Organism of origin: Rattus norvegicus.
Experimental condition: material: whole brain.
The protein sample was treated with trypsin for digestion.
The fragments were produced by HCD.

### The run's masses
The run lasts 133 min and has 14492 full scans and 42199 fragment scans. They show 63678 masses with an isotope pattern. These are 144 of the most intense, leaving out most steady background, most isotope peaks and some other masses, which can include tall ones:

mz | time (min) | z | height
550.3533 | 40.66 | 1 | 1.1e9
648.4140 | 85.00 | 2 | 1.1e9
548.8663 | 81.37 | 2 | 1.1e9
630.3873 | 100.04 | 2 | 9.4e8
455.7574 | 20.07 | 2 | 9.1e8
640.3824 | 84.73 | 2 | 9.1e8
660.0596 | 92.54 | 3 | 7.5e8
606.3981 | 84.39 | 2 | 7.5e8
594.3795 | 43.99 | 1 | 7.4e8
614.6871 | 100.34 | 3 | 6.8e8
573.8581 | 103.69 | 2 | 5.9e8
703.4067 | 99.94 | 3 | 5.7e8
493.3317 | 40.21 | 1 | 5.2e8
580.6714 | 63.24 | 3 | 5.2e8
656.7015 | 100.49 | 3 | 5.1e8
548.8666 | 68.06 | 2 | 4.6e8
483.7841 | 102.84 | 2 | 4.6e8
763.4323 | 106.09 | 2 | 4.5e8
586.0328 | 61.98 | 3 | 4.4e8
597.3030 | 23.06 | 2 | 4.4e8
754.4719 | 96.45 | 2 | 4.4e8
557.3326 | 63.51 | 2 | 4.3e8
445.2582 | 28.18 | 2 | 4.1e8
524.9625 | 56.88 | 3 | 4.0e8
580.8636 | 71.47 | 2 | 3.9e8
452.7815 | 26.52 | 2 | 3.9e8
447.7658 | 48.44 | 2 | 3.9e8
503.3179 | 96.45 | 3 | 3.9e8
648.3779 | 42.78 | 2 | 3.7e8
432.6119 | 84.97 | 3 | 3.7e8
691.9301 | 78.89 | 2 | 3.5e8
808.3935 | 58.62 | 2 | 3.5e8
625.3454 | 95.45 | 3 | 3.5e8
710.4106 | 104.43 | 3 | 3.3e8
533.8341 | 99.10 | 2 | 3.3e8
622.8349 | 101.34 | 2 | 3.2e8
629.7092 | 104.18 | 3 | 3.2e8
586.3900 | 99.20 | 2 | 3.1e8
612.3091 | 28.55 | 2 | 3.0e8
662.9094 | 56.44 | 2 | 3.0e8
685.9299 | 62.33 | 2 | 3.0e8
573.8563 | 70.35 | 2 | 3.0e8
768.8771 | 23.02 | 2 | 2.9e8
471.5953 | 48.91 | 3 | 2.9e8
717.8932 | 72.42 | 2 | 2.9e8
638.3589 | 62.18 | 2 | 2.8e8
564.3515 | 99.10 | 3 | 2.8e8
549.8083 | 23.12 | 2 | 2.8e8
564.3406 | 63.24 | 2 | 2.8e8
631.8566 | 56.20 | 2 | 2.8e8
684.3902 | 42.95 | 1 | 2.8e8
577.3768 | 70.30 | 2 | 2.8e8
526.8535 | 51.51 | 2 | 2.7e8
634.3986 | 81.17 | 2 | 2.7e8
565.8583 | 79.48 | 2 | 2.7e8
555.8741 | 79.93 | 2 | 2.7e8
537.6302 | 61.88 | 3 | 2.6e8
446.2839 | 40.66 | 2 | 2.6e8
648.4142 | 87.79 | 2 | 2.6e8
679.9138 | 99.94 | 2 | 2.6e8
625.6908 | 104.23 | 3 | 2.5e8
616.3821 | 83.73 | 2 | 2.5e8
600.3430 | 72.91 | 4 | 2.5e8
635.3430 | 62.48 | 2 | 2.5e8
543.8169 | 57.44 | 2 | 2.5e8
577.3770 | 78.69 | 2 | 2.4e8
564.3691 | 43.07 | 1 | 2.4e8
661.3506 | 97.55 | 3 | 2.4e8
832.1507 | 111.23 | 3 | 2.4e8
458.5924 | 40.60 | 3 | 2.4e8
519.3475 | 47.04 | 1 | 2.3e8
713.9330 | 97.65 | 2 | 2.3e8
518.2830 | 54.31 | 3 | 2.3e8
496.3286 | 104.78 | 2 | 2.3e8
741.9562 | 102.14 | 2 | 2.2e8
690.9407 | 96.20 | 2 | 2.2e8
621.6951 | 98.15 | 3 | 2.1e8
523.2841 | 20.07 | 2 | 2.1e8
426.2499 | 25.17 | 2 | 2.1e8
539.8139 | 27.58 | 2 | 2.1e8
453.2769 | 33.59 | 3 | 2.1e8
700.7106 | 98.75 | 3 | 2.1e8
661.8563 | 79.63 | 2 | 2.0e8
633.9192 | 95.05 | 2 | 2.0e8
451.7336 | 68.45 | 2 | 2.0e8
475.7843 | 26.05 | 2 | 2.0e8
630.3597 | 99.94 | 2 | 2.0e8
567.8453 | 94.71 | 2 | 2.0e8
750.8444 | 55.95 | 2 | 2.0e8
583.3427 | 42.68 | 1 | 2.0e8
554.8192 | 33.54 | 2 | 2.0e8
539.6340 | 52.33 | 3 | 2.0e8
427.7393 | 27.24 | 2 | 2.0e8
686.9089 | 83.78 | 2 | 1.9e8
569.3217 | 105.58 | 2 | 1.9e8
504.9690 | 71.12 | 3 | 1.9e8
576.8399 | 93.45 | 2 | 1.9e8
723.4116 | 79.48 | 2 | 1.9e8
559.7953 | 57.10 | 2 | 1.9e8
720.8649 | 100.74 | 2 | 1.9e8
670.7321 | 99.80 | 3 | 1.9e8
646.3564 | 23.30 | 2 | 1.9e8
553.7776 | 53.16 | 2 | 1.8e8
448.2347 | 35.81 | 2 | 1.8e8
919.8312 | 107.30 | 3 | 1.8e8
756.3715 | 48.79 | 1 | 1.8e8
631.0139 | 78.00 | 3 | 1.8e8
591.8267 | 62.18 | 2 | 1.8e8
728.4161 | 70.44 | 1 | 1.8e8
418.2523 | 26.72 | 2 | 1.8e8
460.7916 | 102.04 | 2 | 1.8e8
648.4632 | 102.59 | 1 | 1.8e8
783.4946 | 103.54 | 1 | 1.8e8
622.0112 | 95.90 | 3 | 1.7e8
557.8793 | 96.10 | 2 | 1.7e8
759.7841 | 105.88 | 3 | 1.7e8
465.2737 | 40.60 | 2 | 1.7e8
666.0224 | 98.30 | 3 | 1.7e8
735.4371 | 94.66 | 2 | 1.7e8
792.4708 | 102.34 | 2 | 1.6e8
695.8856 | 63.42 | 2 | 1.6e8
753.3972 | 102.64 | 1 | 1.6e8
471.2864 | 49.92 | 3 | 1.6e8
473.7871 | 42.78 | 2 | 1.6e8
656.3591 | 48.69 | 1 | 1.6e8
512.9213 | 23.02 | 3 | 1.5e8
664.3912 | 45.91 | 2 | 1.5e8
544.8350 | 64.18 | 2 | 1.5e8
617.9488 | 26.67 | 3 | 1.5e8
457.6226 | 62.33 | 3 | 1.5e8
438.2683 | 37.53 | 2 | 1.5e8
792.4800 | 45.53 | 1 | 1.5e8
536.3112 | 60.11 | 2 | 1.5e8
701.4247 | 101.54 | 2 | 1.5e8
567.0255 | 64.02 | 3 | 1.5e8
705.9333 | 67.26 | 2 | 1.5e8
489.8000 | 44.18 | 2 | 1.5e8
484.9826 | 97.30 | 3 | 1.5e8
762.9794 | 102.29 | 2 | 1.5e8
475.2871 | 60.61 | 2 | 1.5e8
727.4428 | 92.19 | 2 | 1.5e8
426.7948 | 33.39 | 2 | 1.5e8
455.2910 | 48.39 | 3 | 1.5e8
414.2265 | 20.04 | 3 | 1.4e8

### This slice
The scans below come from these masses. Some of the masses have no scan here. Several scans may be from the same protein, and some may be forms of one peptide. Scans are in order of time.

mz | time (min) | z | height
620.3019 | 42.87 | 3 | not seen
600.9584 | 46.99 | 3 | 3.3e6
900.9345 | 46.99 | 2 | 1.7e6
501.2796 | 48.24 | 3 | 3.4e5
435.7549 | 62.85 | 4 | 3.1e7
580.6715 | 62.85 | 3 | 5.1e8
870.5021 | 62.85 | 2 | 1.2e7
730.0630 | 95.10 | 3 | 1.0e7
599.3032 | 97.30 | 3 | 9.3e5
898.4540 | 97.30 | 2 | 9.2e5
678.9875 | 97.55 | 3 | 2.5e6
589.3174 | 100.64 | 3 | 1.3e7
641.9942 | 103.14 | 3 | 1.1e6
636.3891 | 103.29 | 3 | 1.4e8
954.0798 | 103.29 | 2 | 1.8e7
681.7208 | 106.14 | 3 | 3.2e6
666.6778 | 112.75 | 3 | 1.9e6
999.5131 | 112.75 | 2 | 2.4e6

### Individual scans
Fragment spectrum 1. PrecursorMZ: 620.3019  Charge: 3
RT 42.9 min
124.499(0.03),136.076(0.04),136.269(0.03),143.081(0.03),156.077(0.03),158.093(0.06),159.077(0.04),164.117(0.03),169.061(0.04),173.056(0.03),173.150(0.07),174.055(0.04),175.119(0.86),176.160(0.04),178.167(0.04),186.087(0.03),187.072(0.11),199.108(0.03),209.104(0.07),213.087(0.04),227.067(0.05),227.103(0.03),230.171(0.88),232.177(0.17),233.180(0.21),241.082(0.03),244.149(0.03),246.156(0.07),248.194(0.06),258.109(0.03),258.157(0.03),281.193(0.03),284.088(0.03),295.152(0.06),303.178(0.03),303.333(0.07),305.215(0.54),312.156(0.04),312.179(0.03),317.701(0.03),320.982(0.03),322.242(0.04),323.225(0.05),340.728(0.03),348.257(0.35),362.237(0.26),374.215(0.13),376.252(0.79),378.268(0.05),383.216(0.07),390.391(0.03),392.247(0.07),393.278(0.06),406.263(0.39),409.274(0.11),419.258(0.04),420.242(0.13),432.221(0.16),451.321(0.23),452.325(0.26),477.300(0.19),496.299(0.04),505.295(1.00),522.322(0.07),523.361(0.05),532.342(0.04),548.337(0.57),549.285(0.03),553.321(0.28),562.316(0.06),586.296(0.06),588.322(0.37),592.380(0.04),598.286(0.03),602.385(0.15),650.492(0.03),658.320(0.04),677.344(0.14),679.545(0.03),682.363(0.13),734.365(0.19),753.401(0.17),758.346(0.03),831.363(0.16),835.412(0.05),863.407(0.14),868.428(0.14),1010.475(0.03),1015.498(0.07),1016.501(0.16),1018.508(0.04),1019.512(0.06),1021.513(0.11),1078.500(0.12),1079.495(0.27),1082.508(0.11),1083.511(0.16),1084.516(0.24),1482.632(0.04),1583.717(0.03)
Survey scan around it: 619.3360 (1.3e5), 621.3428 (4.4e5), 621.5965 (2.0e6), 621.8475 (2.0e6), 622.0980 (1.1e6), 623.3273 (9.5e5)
Possible identities:
1. (+304.21)-AEGDGEQDAEGIAHR 99%
Source protein: Caldesmon 1 (Cald1, A0A8I6GCL3)
Marked peaks:
ion	m/z
b2	505.30
y1	175.12
b1	376.25
whole tag	305.22
a1	348.26
y5	553.32
b5	734.37
a2	477.30
y7	753.40
y8	868.43
b6	863.41
b4	677.34
y6	682.36
y3	383.22
y1-17	158.09
b3	562.32
y2-17	295.15
a6	835.41
y4	496.30
internal AEG	258.11
y2	312.18

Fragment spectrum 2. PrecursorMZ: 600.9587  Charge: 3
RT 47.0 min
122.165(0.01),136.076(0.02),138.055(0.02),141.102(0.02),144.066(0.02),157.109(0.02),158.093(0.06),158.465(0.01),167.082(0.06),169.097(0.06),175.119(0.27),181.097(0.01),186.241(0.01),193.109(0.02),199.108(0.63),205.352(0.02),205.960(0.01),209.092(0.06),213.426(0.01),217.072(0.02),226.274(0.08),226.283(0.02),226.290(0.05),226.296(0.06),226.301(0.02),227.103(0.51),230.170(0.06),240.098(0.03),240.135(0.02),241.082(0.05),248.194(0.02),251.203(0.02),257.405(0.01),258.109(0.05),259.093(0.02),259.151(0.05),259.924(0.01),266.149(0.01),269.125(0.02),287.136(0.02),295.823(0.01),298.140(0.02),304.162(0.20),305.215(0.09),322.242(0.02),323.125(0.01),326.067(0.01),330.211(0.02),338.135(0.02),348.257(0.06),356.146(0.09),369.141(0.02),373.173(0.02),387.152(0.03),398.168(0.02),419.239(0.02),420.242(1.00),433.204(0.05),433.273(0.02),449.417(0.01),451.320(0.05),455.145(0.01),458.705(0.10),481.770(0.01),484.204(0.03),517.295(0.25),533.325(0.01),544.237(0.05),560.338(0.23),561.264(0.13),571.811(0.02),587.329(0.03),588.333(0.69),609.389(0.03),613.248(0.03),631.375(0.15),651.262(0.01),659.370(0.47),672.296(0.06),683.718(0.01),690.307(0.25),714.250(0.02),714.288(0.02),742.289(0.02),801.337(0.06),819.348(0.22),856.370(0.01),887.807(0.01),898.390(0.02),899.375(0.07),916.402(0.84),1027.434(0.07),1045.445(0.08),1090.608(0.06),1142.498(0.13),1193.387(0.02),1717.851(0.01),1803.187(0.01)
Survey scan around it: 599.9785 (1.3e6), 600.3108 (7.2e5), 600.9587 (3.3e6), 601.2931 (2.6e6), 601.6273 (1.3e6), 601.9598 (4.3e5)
Possible identities:
1. (+304.21)-DPAAPEPEEQEER 99%
Source protein: E2 ubiquitin-conjugating enzyme (Ube2e3, F7F5A1)
Marked peaks:
ion	m/z
b1	420.24
y7	916.40
b3	588.33
internal PE-28	199.11
internal PE	227.10
b4	659.37
y1	175.12
y5	690.31
b2	517.30
a3	560.34
y6	819.35
y2	304.16
a4	631.38
y4	561.26
y9	1142.50
y7^2+	458.71
internal EPE	356.15
whole tag	305.22
y8	1045.45
y7-17	899.38
y8-18	1027.43
y5-18	672.30
internal PA	169.10
y6-18	801.34
internal PE-18	209.09
y1-17	158.09
internal EQ	258.11
y3	433.20
internal EE-18	241.08
y4-17	544.24
internal PEEQE	613.25
internal PEEQ	484.20
internal EQ-18	240.10
internal EEQ	387.15
internal EE	259.09
internal PA-28	141.10
internal EEQ-18	369.14
internal PEEQEE	742.29
y7-18	898.39
internal EPE-18	338.14
y2-17	287.14
internal APE	298.14
y1-18	157.11
internal PAA	240.14

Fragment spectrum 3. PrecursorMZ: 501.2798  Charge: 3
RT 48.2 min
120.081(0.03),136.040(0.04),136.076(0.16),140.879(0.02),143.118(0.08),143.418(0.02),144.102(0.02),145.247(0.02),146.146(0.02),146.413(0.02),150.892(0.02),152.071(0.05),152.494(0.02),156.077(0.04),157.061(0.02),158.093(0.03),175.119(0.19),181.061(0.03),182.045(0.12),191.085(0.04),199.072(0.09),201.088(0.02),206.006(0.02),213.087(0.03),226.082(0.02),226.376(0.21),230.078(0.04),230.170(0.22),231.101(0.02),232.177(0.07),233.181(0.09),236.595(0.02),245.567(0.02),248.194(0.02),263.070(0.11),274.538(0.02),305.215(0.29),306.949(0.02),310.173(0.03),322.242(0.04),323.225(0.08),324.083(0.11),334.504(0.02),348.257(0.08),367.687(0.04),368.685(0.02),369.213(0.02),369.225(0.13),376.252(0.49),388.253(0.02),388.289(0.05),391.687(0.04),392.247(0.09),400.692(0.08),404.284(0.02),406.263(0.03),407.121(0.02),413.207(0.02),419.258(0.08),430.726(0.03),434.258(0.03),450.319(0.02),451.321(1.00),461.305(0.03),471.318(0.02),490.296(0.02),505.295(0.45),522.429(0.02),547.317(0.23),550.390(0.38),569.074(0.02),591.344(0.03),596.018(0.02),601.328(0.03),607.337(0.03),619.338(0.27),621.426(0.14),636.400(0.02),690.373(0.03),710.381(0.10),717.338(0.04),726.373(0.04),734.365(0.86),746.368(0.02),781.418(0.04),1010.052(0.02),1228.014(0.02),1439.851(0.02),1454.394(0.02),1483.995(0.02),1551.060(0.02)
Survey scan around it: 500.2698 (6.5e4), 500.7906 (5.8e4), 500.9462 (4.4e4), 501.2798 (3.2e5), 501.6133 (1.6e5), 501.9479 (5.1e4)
Possible identities:
1. (+304.21)-AENDM(+15.99)AVK(+304.21) 99%
Source protein: Calmodulin-regulated spectrin-associated protein 2 (Camsap2, D4AEC2)
Marked peaks:
ion	m/z
y1	451.32
b4	734.37
b1	376.25
b2	505.30
y2	550.39
whole tag	305.22
b3	619.34
y3	621.43
internal DM(+15.99)	263.07
a1	348.26
internal ND	230.08
b4-17	717.34
a3	591.34
b3-18	601.33

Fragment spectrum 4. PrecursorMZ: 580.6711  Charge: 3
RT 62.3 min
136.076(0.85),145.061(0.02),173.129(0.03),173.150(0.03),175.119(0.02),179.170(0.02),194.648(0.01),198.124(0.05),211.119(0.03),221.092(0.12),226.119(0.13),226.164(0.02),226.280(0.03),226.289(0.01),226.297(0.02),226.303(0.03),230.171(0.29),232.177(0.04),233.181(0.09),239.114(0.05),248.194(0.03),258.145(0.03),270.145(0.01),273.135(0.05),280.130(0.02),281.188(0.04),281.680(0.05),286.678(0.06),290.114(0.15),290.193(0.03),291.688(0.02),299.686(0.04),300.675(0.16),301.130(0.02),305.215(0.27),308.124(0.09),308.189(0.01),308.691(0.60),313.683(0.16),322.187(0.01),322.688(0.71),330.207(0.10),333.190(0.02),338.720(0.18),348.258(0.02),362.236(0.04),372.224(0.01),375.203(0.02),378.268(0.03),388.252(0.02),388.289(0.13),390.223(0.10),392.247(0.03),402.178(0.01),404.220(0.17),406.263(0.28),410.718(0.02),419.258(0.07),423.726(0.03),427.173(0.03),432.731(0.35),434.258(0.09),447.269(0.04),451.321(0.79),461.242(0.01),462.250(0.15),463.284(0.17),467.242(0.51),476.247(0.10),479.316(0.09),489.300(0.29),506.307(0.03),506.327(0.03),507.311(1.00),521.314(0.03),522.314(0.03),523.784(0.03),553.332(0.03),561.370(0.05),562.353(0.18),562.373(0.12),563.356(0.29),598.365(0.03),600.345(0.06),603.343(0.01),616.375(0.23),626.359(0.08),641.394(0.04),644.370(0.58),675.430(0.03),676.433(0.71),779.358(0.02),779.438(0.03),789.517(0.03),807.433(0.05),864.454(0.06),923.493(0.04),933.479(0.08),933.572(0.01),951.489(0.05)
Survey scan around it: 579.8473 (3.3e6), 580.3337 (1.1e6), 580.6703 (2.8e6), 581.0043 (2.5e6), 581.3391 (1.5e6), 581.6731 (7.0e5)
Possible identities:
1. (+304.21)-TTHYGSLPQK(+304.21) 99%
Source protein: Myelin basic protein (Mbp, P02688)
Marked peaks:
ion	m/z
b2	507.31
Imm-Y	136.08
y1	451.32
y3	676.43
b3^2+	322.69
b3	644.37
b6-18^2+	467.24
b5^2+	432.73
b2-18	489.30
b1	406.26
whole tag	305.22
a3	616.38
y2-17	562.35
y3^2+	338.72
b4^2+	404.22
b3-18^2+	313.68
internal YGS-18	290.11
internal PQ	226.12
internal YG	221.09
b6^2+	476.25
y3-17^2+	330.21
internal YGS	308.12
a2	479.32
b6-18	933.48
b3-18	626.36
b5	864.45
y2-18	561.37
internal PQ-28	198.12
b6	951.49
y2-17^2+	281.68
b4	807.43
internal HY-28	273.14
internal TH	239.11
a6	923.49
a4	779.44
internal TH-28	211.12
b7-18^2+	523.78
internal GSL	258.15
a1	378.27
y4	789.52
y2^2+	290.19
b5-18^2+	423.73
y1^2+	226.16
internal HY	301.13
internal GS	145.06
y6	933.57
internal THY	402.18

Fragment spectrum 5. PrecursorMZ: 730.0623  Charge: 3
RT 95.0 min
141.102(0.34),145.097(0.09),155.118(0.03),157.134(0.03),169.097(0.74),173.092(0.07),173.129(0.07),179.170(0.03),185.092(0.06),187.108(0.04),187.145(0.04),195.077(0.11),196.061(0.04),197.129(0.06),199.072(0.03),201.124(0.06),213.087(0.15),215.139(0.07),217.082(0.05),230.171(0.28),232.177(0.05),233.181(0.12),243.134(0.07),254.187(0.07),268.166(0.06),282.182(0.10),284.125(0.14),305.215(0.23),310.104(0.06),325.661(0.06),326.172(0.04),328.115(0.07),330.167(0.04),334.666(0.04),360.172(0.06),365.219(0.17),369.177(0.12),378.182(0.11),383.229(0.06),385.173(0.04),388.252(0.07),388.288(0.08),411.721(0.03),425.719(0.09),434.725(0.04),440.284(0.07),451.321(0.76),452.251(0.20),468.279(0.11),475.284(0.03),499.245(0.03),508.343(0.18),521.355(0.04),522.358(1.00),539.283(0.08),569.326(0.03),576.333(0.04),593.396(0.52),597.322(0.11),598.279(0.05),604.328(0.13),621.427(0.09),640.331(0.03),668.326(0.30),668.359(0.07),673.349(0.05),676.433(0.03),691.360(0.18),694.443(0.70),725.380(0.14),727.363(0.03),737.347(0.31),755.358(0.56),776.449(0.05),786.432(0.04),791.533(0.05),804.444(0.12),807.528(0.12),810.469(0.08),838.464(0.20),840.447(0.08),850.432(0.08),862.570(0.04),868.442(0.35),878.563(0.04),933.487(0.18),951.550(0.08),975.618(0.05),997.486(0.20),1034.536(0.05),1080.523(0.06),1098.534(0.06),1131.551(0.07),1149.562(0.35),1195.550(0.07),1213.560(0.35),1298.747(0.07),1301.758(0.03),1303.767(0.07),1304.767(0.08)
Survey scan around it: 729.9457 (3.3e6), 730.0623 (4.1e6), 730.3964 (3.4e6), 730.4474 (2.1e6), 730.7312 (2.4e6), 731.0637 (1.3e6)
Possible identities:
1. (+304.21)-M(+15.99)SESLETDPAITAAK(+304.21) 99%
Source protein: Ras-related protein Rab-3C (Rab3c, P62824)
Marked peaks:
ion	m/z
y2	522.36
y1	451.32
internal PA	169.10
y4	694.44
b4	755.36
y3	593.40
b5	868.44
b8	1213.56
b8-64	1149.56
internal PA-28	141.10
b4-18	737.35
b3	668.33
whole tag	305.22
b1	452.25
b6	997.49
b6-64	933.49
b4-64	691.36
internal DP	213.09
internal DPA	284.13
b3-64	604.33
b5-64	804.44
y5	807.53
internal PAI	282.18
internal TA-28	145.10
b5-18	850.43
b2	539.28
a5	840.45
internal LE	243.13
internal TA	173.09
b8-18	1195.55
internal SL-28	173.13
internal IT	215.14
internal DP-28	185.09
b7-18	1080.52
internal SL	201.12
internal IT-18	197.13
b7	1098.53
internal PAIT	383.23
y7	975.62
internal SE	217.08
b7-64	1034.54
internal TDPA	385.17
internal IT-28	187.15
y6	878.56
internal ESL	330.17
b2-64	475.28
a3	640.33
a4	727.36
y4-18	676.43
internal SE-18	199.07

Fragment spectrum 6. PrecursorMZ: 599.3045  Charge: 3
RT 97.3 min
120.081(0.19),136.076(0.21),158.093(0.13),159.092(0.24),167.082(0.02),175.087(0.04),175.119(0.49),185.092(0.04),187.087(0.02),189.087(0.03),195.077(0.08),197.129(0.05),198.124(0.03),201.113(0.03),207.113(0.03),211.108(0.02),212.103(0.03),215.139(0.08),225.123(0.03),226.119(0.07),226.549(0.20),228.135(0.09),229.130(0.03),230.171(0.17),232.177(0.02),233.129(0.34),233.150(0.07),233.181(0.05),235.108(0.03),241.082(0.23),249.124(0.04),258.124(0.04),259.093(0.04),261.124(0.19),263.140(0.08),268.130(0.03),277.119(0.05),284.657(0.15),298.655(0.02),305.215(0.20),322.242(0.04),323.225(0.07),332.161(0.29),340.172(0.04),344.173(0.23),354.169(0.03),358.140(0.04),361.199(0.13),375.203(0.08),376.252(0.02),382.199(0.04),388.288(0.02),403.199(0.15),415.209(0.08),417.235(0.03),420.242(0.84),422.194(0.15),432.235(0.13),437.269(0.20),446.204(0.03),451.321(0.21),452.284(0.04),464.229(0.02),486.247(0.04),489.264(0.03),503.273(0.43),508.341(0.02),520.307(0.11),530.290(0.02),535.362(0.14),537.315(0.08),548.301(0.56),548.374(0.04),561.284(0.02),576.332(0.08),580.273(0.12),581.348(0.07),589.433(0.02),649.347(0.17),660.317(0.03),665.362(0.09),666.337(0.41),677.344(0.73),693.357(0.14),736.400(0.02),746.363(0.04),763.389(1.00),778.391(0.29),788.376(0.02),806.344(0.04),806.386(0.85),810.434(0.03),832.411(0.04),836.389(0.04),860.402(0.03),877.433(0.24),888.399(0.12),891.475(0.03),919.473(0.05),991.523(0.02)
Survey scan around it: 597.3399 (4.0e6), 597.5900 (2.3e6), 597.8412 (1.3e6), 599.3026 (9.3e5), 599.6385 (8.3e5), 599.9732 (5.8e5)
Possible identities:
1. (+304.21)-DQEELNPYAAWR 99%
Source protein: Mitochondrial import inner membrane translocase subunit TIM44 (Timm44, O35094)
Marked peaks:
ion	m/z
y6	763.39
b4	806.39
b1	420.24
b3	677.34
b2	548.30
y1	175.12
y4	503.27
y5	666.34
internal PY-28	233.13
internal PYA	332.16
a4	778.39
Imm-W	159.09
y7	877.43
y2-17	344.17
internal EE-18	241.08
Imm-Y	136.08
whole tag	305.22
internal PY	261.12
a3	649.35
internal PYAA	403.20
y3	432.24
y1-17	158.09
y2	361.20
a2	520.31
internal LN	228.14
y3-17	415.21
b5	919.47
y6-17	746.36
internal EE	259.09
internal AW	258.12
y6^2+	382.20
y4-17	486.25
b3-17	660.32
y7-17	860.40
internal NP	212.10
internal NPYA	446.20
internal YA-28	207.11
internal YA	235.11
a5	891.48
b2-18	530.29
b4-18	788.38

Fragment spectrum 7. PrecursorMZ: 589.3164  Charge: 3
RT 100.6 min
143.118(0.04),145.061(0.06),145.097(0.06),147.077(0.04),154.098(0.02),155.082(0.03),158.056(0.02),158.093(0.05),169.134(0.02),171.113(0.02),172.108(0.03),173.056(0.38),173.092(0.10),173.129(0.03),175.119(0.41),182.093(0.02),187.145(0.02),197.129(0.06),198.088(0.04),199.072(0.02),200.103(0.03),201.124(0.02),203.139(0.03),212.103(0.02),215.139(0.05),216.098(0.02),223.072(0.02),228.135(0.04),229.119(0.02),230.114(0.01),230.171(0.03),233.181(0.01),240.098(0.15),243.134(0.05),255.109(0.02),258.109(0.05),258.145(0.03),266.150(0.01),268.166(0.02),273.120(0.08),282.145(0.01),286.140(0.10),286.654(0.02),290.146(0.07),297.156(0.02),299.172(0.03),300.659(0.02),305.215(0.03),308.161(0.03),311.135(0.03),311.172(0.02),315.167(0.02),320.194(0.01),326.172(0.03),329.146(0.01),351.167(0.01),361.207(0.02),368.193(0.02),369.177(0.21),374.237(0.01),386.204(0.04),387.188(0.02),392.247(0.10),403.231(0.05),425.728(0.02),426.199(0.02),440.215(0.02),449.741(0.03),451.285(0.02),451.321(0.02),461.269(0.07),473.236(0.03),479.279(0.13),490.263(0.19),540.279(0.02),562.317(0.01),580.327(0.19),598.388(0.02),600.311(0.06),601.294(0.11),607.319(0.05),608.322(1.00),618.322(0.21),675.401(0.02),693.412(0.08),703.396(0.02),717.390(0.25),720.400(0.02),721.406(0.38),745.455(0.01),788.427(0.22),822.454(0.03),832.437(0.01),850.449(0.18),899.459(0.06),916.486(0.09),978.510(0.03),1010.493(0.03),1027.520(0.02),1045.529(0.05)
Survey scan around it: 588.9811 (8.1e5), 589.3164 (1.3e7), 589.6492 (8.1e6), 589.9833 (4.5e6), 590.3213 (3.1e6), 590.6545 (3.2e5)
Possible identities:
1. (+304.21)-SSEIEQAVQSLDR 99%
Source protein: Actin-related protein 2/3 complex subunit 5-like protein (Arpc5l, A1L108)
Marked peaks:
ion	m/z
b3	608.32
y1	175.12
b4	721.41
y6	717.39
y7	788.43
y5	618.32
y4	490.26
a3	580.33
b5	850.45
internal EQ-18	240.10
b2	479.28
y5-17	601.29
b1	392.25
y8	916.49
a4	693.41
y2-17	273.12
b2-18	461.27
y2	290.15
y5-18	600.31
y8-17	899.46
y1-17	158.09
internal EI	243.13
y3	403.23
internal EI-28	215.14
internal EQ	258.11
y9	1045.53
internal VQ	228.14
internal QS-18	198.09
internal AV-28	143.12
y3-17	386.20
internal SL-28	173.13
a5	822.45
b6	978.51
internal QAV	299.17
internal EQA-18	311.14
internal QA-28	172.11
whole tag	305.22
internal QA	200.10
y8-18^2+	449.74
y4-17	473.24
y5-18^2+	300.66
internal SL	201.12
y9-18	1027.52
b4-18	703.40
internal QS	216.10
internal AV	171.11
internal LD	229.12
internal VQS	315.17
a2	451.29
internal VQS-18	297.16
internal EQ-28	230.11
b5-18	832.44
internal EQA	329.15

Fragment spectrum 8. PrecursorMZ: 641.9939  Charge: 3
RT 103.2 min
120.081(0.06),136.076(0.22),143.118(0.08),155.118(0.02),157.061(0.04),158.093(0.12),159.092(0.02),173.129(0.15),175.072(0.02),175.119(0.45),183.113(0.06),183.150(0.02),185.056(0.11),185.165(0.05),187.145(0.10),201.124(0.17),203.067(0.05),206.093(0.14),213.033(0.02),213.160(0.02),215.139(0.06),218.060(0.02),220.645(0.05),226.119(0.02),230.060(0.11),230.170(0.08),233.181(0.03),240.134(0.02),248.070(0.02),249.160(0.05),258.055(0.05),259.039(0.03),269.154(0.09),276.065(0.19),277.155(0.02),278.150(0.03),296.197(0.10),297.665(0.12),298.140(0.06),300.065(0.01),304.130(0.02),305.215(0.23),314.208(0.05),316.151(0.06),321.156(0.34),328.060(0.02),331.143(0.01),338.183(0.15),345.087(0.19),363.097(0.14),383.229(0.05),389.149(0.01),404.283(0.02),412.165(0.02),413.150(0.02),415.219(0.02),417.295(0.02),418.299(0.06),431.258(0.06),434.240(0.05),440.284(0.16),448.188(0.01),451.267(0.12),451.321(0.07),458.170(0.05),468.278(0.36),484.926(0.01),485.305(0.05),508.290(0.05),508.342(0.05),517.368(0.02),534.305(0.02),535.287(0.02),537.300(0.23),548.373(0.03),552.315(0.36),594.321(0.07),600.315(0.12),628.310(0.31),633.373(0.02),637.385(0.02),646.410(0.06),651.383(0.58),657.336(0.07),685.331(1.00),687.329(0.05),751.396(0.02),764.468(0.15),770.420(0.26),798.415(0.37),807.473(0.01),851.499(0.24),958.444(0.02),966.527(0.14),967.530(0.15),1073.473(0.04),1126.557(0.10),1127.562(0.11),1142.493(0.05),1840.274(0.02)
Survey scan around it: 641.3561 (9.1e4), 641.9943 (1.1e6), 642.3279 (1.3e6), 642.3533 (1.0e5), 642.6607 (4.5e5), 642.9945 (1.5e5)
Possible identities:
1. (+304.21)-YC(+57.02)GLC(+57.02)DSIVTIYR 99%
Source protein: Mitochondrial carrier 2 (Mtch2, A0A8I6AK45)
Marked peaks:
ion	m/z
b3	685.33
y5	651.38
y1	175.12
b4	798.42
b1	468.28
y4	552.32
y2-17	321.16
b2	628.31
a4	770.42
y7	851.50
whole tag	305.22
Imm-Y	136.08
internal C(+57.02)DS-18	345.09
internal C(+57.02)D	276.07
internal SI	201.12
a1	440.28
internal SI-28	173.13
y2	338.18
y8 isotope	967.53
y6	764.47
y8	966.53
internal C(+57.02)DS	363.10
a2	600.32
y1-17	158.09
y3	451.27
internal DS-18	185.06
y9 isotope	1127.56
internal IVT-18	296.20
internal TI-28	187.15
y9	1126.56
a3	657.34
internal TI	215.14
internal DSI-18	298.14
internal DSI	316.15
internal SI-18	183.11
y3-17	434.24
b7-18	1142.49
internal IY-28	249.16
internal DS	203.07
internal IV-28	185.17
internal IVT	314.21
b6	1073.47
b5	958.44
internal DS-28	175.07
internal IY	277.16
internal IV	213.16
internal C(+57.02)D-28	248.07
y5-18	633.37
y4-17	535.29
internal DSIV	415.22
internal C(+57.02)G	218.06
y4-18	534.31
internal LC(+57.02)D	389.15
internal C(+57.02)GL	331.14

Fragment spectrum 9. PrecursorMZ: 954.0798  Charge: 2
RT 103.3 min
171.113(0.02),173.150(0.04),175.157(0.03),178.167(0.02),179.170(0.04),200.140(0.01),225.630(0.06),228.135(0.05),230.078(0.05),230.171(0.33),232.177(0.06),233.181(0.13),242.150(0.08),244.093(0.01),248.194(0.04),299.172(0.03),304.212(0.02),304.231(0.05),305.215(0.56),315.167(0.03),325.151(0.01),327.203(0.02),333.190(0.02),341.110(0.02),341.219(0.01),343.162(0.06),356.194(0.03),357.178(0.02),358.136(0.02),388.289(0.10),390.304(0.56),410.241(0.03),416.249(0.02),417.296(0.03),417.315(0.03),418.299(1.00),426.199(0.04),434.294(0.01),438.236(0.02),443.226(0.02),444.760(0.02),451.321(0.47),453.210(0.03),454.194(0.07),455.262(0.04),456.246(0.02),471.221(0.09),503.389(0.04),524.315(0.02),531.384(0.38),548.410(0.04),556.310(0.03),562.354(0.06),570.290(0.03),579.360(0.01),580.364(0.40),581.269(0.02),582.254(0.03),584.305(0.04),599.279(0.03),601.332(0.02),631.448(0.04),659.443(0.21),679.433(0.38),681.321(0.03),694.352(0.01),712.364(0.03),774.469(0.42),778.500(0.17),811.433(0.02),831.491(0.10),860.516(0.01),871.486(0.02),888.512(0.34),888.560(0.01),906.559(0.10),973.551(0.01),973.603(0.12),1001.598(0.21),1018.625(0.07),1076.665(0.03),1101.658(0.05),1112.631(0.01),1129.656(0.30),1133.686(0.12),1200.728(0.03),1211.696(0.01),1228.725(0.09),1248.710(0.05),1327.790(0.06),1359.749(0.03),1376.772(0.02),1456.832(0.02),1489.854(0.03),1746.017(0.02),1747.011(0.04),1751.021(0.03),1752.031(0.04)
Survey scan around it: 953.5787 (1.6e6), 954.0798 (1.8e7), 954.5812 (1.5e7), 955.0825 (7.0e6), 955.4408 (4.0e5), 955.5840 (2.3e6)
Possible identities:
1. (+304.21)-ILQDGGLQVVEK(+304.21) 99%
Source protein: D-3-phosphoglycerate dehydrogenase (Phgdh, O08651)
Marked peaks:
ion	m/z
b1	418.30
a1	390.30
whole tag	305.22
y1	451.32
b4	774.47
y2	580.36
b2	531.38
y3	679.43
b6	888.51
b8	1129.66
b3	659.44
b7	1001.60
y4	778.50
a7	973.60
y8	1133.69
b5	831.49
y5	906.56
b9	1228.73
internal LQ	242.15
internal DGGL	343.16
y2-18	562.35
b10	1327.79
internal QV	228.14
a8	1101.66
internal DGG	230.08
y9	1248.71
a2	503.39
a3	631.45
a9	1200.73
y11	1489.85
internal GLQ	299.17
y7	1076.67
y10-17	1359.75
internal GGLQ	356.19
internal QDGG	358.14
internal QVVE	456.25
b6-17	871.49
b11	1456.83
internal GL	171.11
internal LQD	357.18
y10	1376.77
internal QVV	327.20
internal QD	244.09
y1-17	434.29
b9-17	1211.70
a6	860.52
b8-17	1112.63
internal QV-28	200.14
internal LQV	341.22

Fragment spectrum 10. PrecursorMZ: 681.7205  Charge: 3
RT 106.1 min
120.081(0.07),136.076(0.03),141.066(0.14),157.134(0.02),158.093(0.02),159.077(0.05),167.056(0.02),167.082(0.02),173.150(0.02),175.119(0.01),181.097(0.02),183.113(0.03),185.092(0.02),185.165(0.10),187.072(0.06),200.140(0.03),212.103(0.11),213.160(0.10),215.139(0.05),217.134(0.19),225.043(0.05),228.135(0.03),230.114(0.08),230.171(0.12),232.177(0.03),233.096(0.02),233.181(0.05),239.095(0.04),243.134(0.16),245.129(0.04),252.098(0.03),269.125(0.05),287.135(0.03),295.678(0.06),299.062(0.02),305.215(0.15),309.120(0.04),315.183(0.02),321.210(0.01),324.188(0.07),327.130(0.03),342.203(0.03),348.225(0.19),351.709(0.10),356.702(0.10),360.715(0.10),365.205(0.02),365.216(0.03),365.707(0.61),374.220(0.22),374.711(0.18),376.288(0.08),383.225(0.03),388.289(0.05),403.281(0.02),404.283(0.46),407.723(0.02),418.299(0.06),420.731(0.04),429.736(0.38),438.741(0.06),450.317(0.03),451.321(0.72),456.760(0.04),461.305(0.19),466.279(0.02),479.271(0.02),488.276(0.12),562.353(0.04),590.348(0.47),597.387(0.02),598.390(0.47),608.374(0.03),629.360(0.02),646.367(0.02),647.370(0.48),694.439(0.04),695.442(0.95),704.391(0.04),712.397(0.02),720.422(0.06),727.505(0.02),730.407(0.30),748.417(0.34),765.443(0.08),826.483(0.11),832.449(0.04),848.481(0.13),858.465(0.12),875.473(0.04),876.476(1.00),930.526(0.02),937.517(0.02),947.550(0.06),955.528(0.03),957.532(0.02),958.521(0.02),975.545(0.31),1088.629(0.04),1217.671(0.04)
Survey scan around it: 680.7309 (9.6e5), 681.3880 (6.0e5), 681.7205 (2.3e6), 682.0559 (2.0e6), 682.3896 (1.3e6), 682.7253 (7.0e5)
Possible identities:
1. (+304.21)-VGEGTQVLEMPFK(+304.21) 99%
Source protein: Antithrombin-III (rCG_45963, A6ID68)
Marked peaks:
ion	m/z
b6	876.48
y3	695.44
y1	451.32
b4	647.37
y2	598.39
b3	590.35
b1	404.28
b5	748.42
b7	975.55
b5-18	730.41
b2	461.31
y3^2+	348.23
internal PF-28	217.13
internal LE	243.13
whole tag	305.22
internal GT-18	141.07
a6	848.48
b6-18	858.47
internal TQ-18	212.10
y4	826.48
internal VL	213.16
internal VL-28	185.17
a1	376.29
internal TQ	230.11
Imm-F	120.08
a7	947.55
internal GE	187.07
a5	720.42
internal GTQ-18	269.13
internal GT	159.08
internal LE-28	215.14
a3	562.35
b8	1088.63
internal PF	245.13
b9	1217.67
internal GTQ	287.14
internal QV-28	200.14
internal VLE	342.20
internal QV	228.14
y5	955.53
b7-18	957.53
y5-18	937.52
b4-18	629.36
b7-17	958.52

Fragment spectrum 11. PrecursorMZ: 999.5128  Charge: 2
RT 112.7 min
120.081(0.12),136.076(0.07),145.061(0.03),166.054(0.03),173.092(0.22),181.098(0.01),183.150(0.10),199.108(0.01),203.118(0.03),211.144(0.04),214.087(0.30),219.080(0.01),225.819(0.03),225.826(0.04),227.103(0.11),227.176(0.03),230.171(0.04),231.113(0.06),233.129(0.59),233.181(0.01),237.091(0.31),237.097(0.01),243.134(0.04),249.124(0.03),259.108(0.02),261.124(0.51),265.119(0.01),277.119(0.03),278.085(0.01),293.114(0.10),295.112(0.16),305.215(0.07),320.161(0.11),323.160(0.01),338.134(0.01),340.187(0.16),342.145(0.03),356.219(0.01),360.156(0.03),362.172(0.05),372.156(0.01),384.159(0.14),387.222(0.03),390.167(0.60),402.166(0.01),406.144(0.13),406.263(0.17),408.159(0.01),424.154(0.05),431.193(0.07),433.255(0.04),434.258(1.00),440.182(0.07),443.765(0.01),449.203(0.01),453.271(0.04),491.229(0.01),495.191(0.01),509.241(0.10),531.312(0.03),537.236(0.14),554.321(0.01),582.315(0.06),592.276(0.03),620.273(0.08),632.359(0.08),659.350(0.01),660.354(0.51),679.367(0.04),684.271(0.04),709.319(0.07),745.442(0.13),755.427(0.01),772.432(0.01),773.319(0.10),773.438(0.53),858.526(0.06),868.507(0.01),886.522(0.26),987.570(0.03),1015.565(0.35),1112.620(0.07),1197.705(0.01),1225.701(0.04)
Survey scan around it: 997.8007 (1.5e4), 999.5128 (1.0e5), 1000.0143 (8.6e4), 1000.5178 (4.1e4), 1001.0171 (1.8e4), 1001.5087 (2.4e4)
Possible identities:
1. (+304.21)-EPELLEPIPYEFM(+15.99)A 99%
Source protein: Large ribosomal subunit protein eL21 (Rpl21, P20280)
Marked peaks:
ion	m/z
b1	434.26
internal PYE	390.17
internal PY-28	233.13
b4	773.44
internal PY	261.12
b3	660.35
b6	1015.57
y2	237.09
b5	886.52
y2-64	173.09
a1	406.26
internal PEL	340.19
internal FM(+15.99)	295.11
y3	384.16
internal PYEF	537.24
internal EFM(+15.99)-18	406.14
a4	745.44
Imm-F	120.08
internal PE	227.10
y3-64	320.16
y6	773.32
internal PI-28	183.15
internal YE	293.11
a3	632.36
b7	1112.62
Imm-Y	136.08
y6-64	709.32
internal YEF	440.18
whole tag	305.22
internal PELLE	582.32
a5	858.53
internal EFM(+15.99)	424.15
internal PI	211.14
internal PELLEP	679.37
internal EL	243.13
internal PELL	453.27
b8	1225.70
internal PYEFM(+15.99)	684.27
a6	987.57
internal EF-28	249.12
internal EF	277.12
internal LL	227.18
b2	531.31
internal EF-18	259.11
y4-64	449.20
b4-18	755.43
y2-18	219.08
internal ELL	356.22
internal YE-28	265.12
a8	1197.71
internal PE-28	199.11
y4-18	495.19
b5-18	868.51
internal PYE-18	372.16

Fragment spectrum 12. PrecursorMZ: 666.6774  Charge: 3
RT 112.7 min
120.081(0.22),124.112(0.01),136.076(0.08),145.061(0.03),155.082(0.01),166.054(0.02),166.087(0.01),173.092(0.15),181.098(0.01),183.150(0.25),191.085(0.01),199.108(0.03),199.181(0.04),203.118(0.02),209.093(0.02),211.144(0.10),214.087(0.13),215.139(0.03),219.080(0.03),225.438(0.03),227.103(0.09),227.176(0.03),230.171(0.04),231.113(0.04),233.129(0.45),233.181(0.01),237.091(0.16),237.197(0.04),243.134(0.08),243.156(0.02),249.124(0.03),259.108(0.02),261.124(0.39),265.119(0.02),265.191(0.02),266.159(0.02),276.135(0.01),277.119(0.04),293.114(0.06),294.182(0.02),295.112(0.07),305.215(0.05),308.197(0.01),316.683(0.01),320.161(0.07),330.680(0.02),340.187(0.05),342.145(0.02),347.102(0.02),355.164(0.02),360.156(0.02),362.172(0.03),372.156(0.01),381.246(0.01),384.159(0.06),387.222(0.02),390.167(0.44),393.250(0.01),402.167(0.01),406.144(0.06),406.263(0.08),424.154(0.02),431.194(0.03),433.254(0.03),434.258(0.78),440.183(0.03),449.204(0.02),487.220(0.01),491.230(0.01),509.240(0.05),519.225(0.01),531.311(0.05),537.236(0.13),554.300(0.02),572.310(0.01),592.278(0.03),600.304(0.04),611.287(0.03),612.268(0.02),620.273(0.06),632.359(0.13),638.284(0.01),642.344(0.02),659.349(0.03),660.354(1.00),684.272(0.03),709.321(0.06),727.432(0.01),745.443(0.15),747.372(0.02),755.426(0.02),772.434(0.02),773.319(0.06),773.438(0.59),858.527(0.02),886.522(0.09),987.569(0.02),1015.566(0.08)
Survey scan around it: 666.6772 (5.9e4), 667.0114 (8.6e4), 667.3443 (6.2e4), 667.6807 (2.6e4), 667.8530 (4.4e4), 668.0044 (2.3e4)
Same neutral mass as scan 11, at another charge and at about the same time. Recurring here: that scan's b2, b3, b4, b5, b6, y2, y3 and y6.
Possible identities:
1. (+304.21)-EPELLEPIPYEFM(+15.99)A 99%
Source protein: Large ribosomal subunit protein eL21 (Rpl21, P20280)
Marked peaks:
ion	m/z
b3	660.35
b1	434.26
b4	773.44
internal PY-28	233.13
internal PYE	390.17
internal PY	261.12
internal PI-28	183.15
Imm-F	120.08
y2	237.09
y2-64	173.09
a4	745.44
internal PYEF	537.24
a3	632.36
internal PI	211.14
b5	886.52
internal PE	227.10
Imm-Y	136.08
b6	1015.57
a1	406.26
internal EL	243.13
internal FM(+15.99)	295.11
y3-64	320.16
internal YE	293.11
internal EFM(+15.99)-18	406.14
y6	773.32
y6-64	709.32
y3	384.16
b2	531.31
whole tag	305.22
internal PEL	340.19
internal LL-28	199.18
internal EF	277.12
internal PIPYE	600.30
internal PE-28	199.11
internal YEF	440.18
internal EL-28	215.14
internal PYEFM(+15.99)	684.27
internal EF-28	249.12
internal LL	227.18
y2-18	219.08
internal EFM(+15.99)	424.15
y4-64	449.20
internal PE-18	209.09
y5-64	612.27
a5	858.53
b4-18	755.43
b3-18	642.34
a6	987.57
internal YE-28	265.12
internal EF-18	259.11
internal PIPYEF	747.37
internal PIP	308.20
internal PYE-18	372.16

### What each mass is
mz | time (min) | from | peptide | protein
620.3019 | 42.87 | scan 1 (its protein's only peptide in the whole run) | (+304.21)-AEGDGEQDAEGIAHR | Cald1 (rests on one peptide)
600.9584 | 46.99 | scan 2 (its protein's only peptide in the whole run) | (+304.21)-DPAAPEPEEQEER | Ube2e3 (rests on one peptide)
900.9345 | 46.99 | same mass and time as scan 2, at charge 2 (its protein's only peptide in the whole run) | (+304.21)-DPAAPEPEEQEER | Ube2e3 (rests on one peptide)
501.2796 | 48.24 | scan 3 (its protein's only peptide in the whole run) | (+304.21)-AENDM(+15.99)AVK(+304.21) | Camsap2 (rests on one peptide)
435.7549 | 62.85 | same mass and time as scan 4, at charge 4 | (+304.21)-TTHYGSLPQK(+304.21) | Mbp
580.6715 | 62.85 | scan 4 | (+304.21)-TTHYGSLPQK(+304.21) | Mbp
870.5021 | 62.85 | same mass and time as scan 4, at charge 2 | (+304.21)-TTHYGSLPQK(+304.21) | Mbp
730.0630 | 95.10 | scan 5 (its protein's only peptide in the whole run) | (+304.21)-M(+15.99)SESLETDPAITAAK(+304.21) | Rab3c (rests on one peptide)
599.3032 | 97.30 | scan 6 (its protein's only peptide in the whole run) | (+304.21)-DQEELNPYAAWR | Timm44 (rests on one peptide)
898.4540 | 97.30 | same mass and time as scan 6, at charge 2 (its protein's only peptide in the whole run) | (+304.21)-DQEELNPYAAWR | Timm44 (rests on one peptide)
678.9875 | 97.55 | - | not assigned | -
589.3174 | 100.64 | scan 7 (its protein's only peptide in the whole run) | (+304.21)-SSEIEQAVQSLDR | Arpc5l (rests on one peptide)
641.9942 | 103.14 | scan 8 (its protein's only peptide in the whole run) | (+304.21)-YC(+57.02)GLC(+57.02)DSIVTIYR | Mtch2 (rests on one peptide)
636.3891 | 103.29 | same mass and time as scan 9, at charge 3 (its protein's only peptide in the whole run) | (+304.21)-ILQDGGLQVVEK(+304.21) | Phgdh (rests on one peptide)
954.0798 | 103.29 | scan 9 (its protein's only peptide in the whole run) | (+304.21)-ILQDGGLQVVEK(+304.21) | Phgdh (rests on one peptide)
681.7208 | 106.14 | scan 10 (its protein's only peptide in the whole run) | (+304.21)-VGEGTQVLEMPFK(+304.21) | Antithrombin-III (A6ID68) (rests on one peptide)
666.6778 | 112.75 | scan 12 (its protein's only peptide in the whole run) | (+304.21)-EPELLEPIPYEFM(+15.99)A | Rpl21 (rests on one peptide)
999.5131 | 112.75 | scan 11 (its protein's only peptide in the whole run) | (+304.21)-EPELLEPIPYEFM(+15.99)A | Rpl21 (rests on one peptide)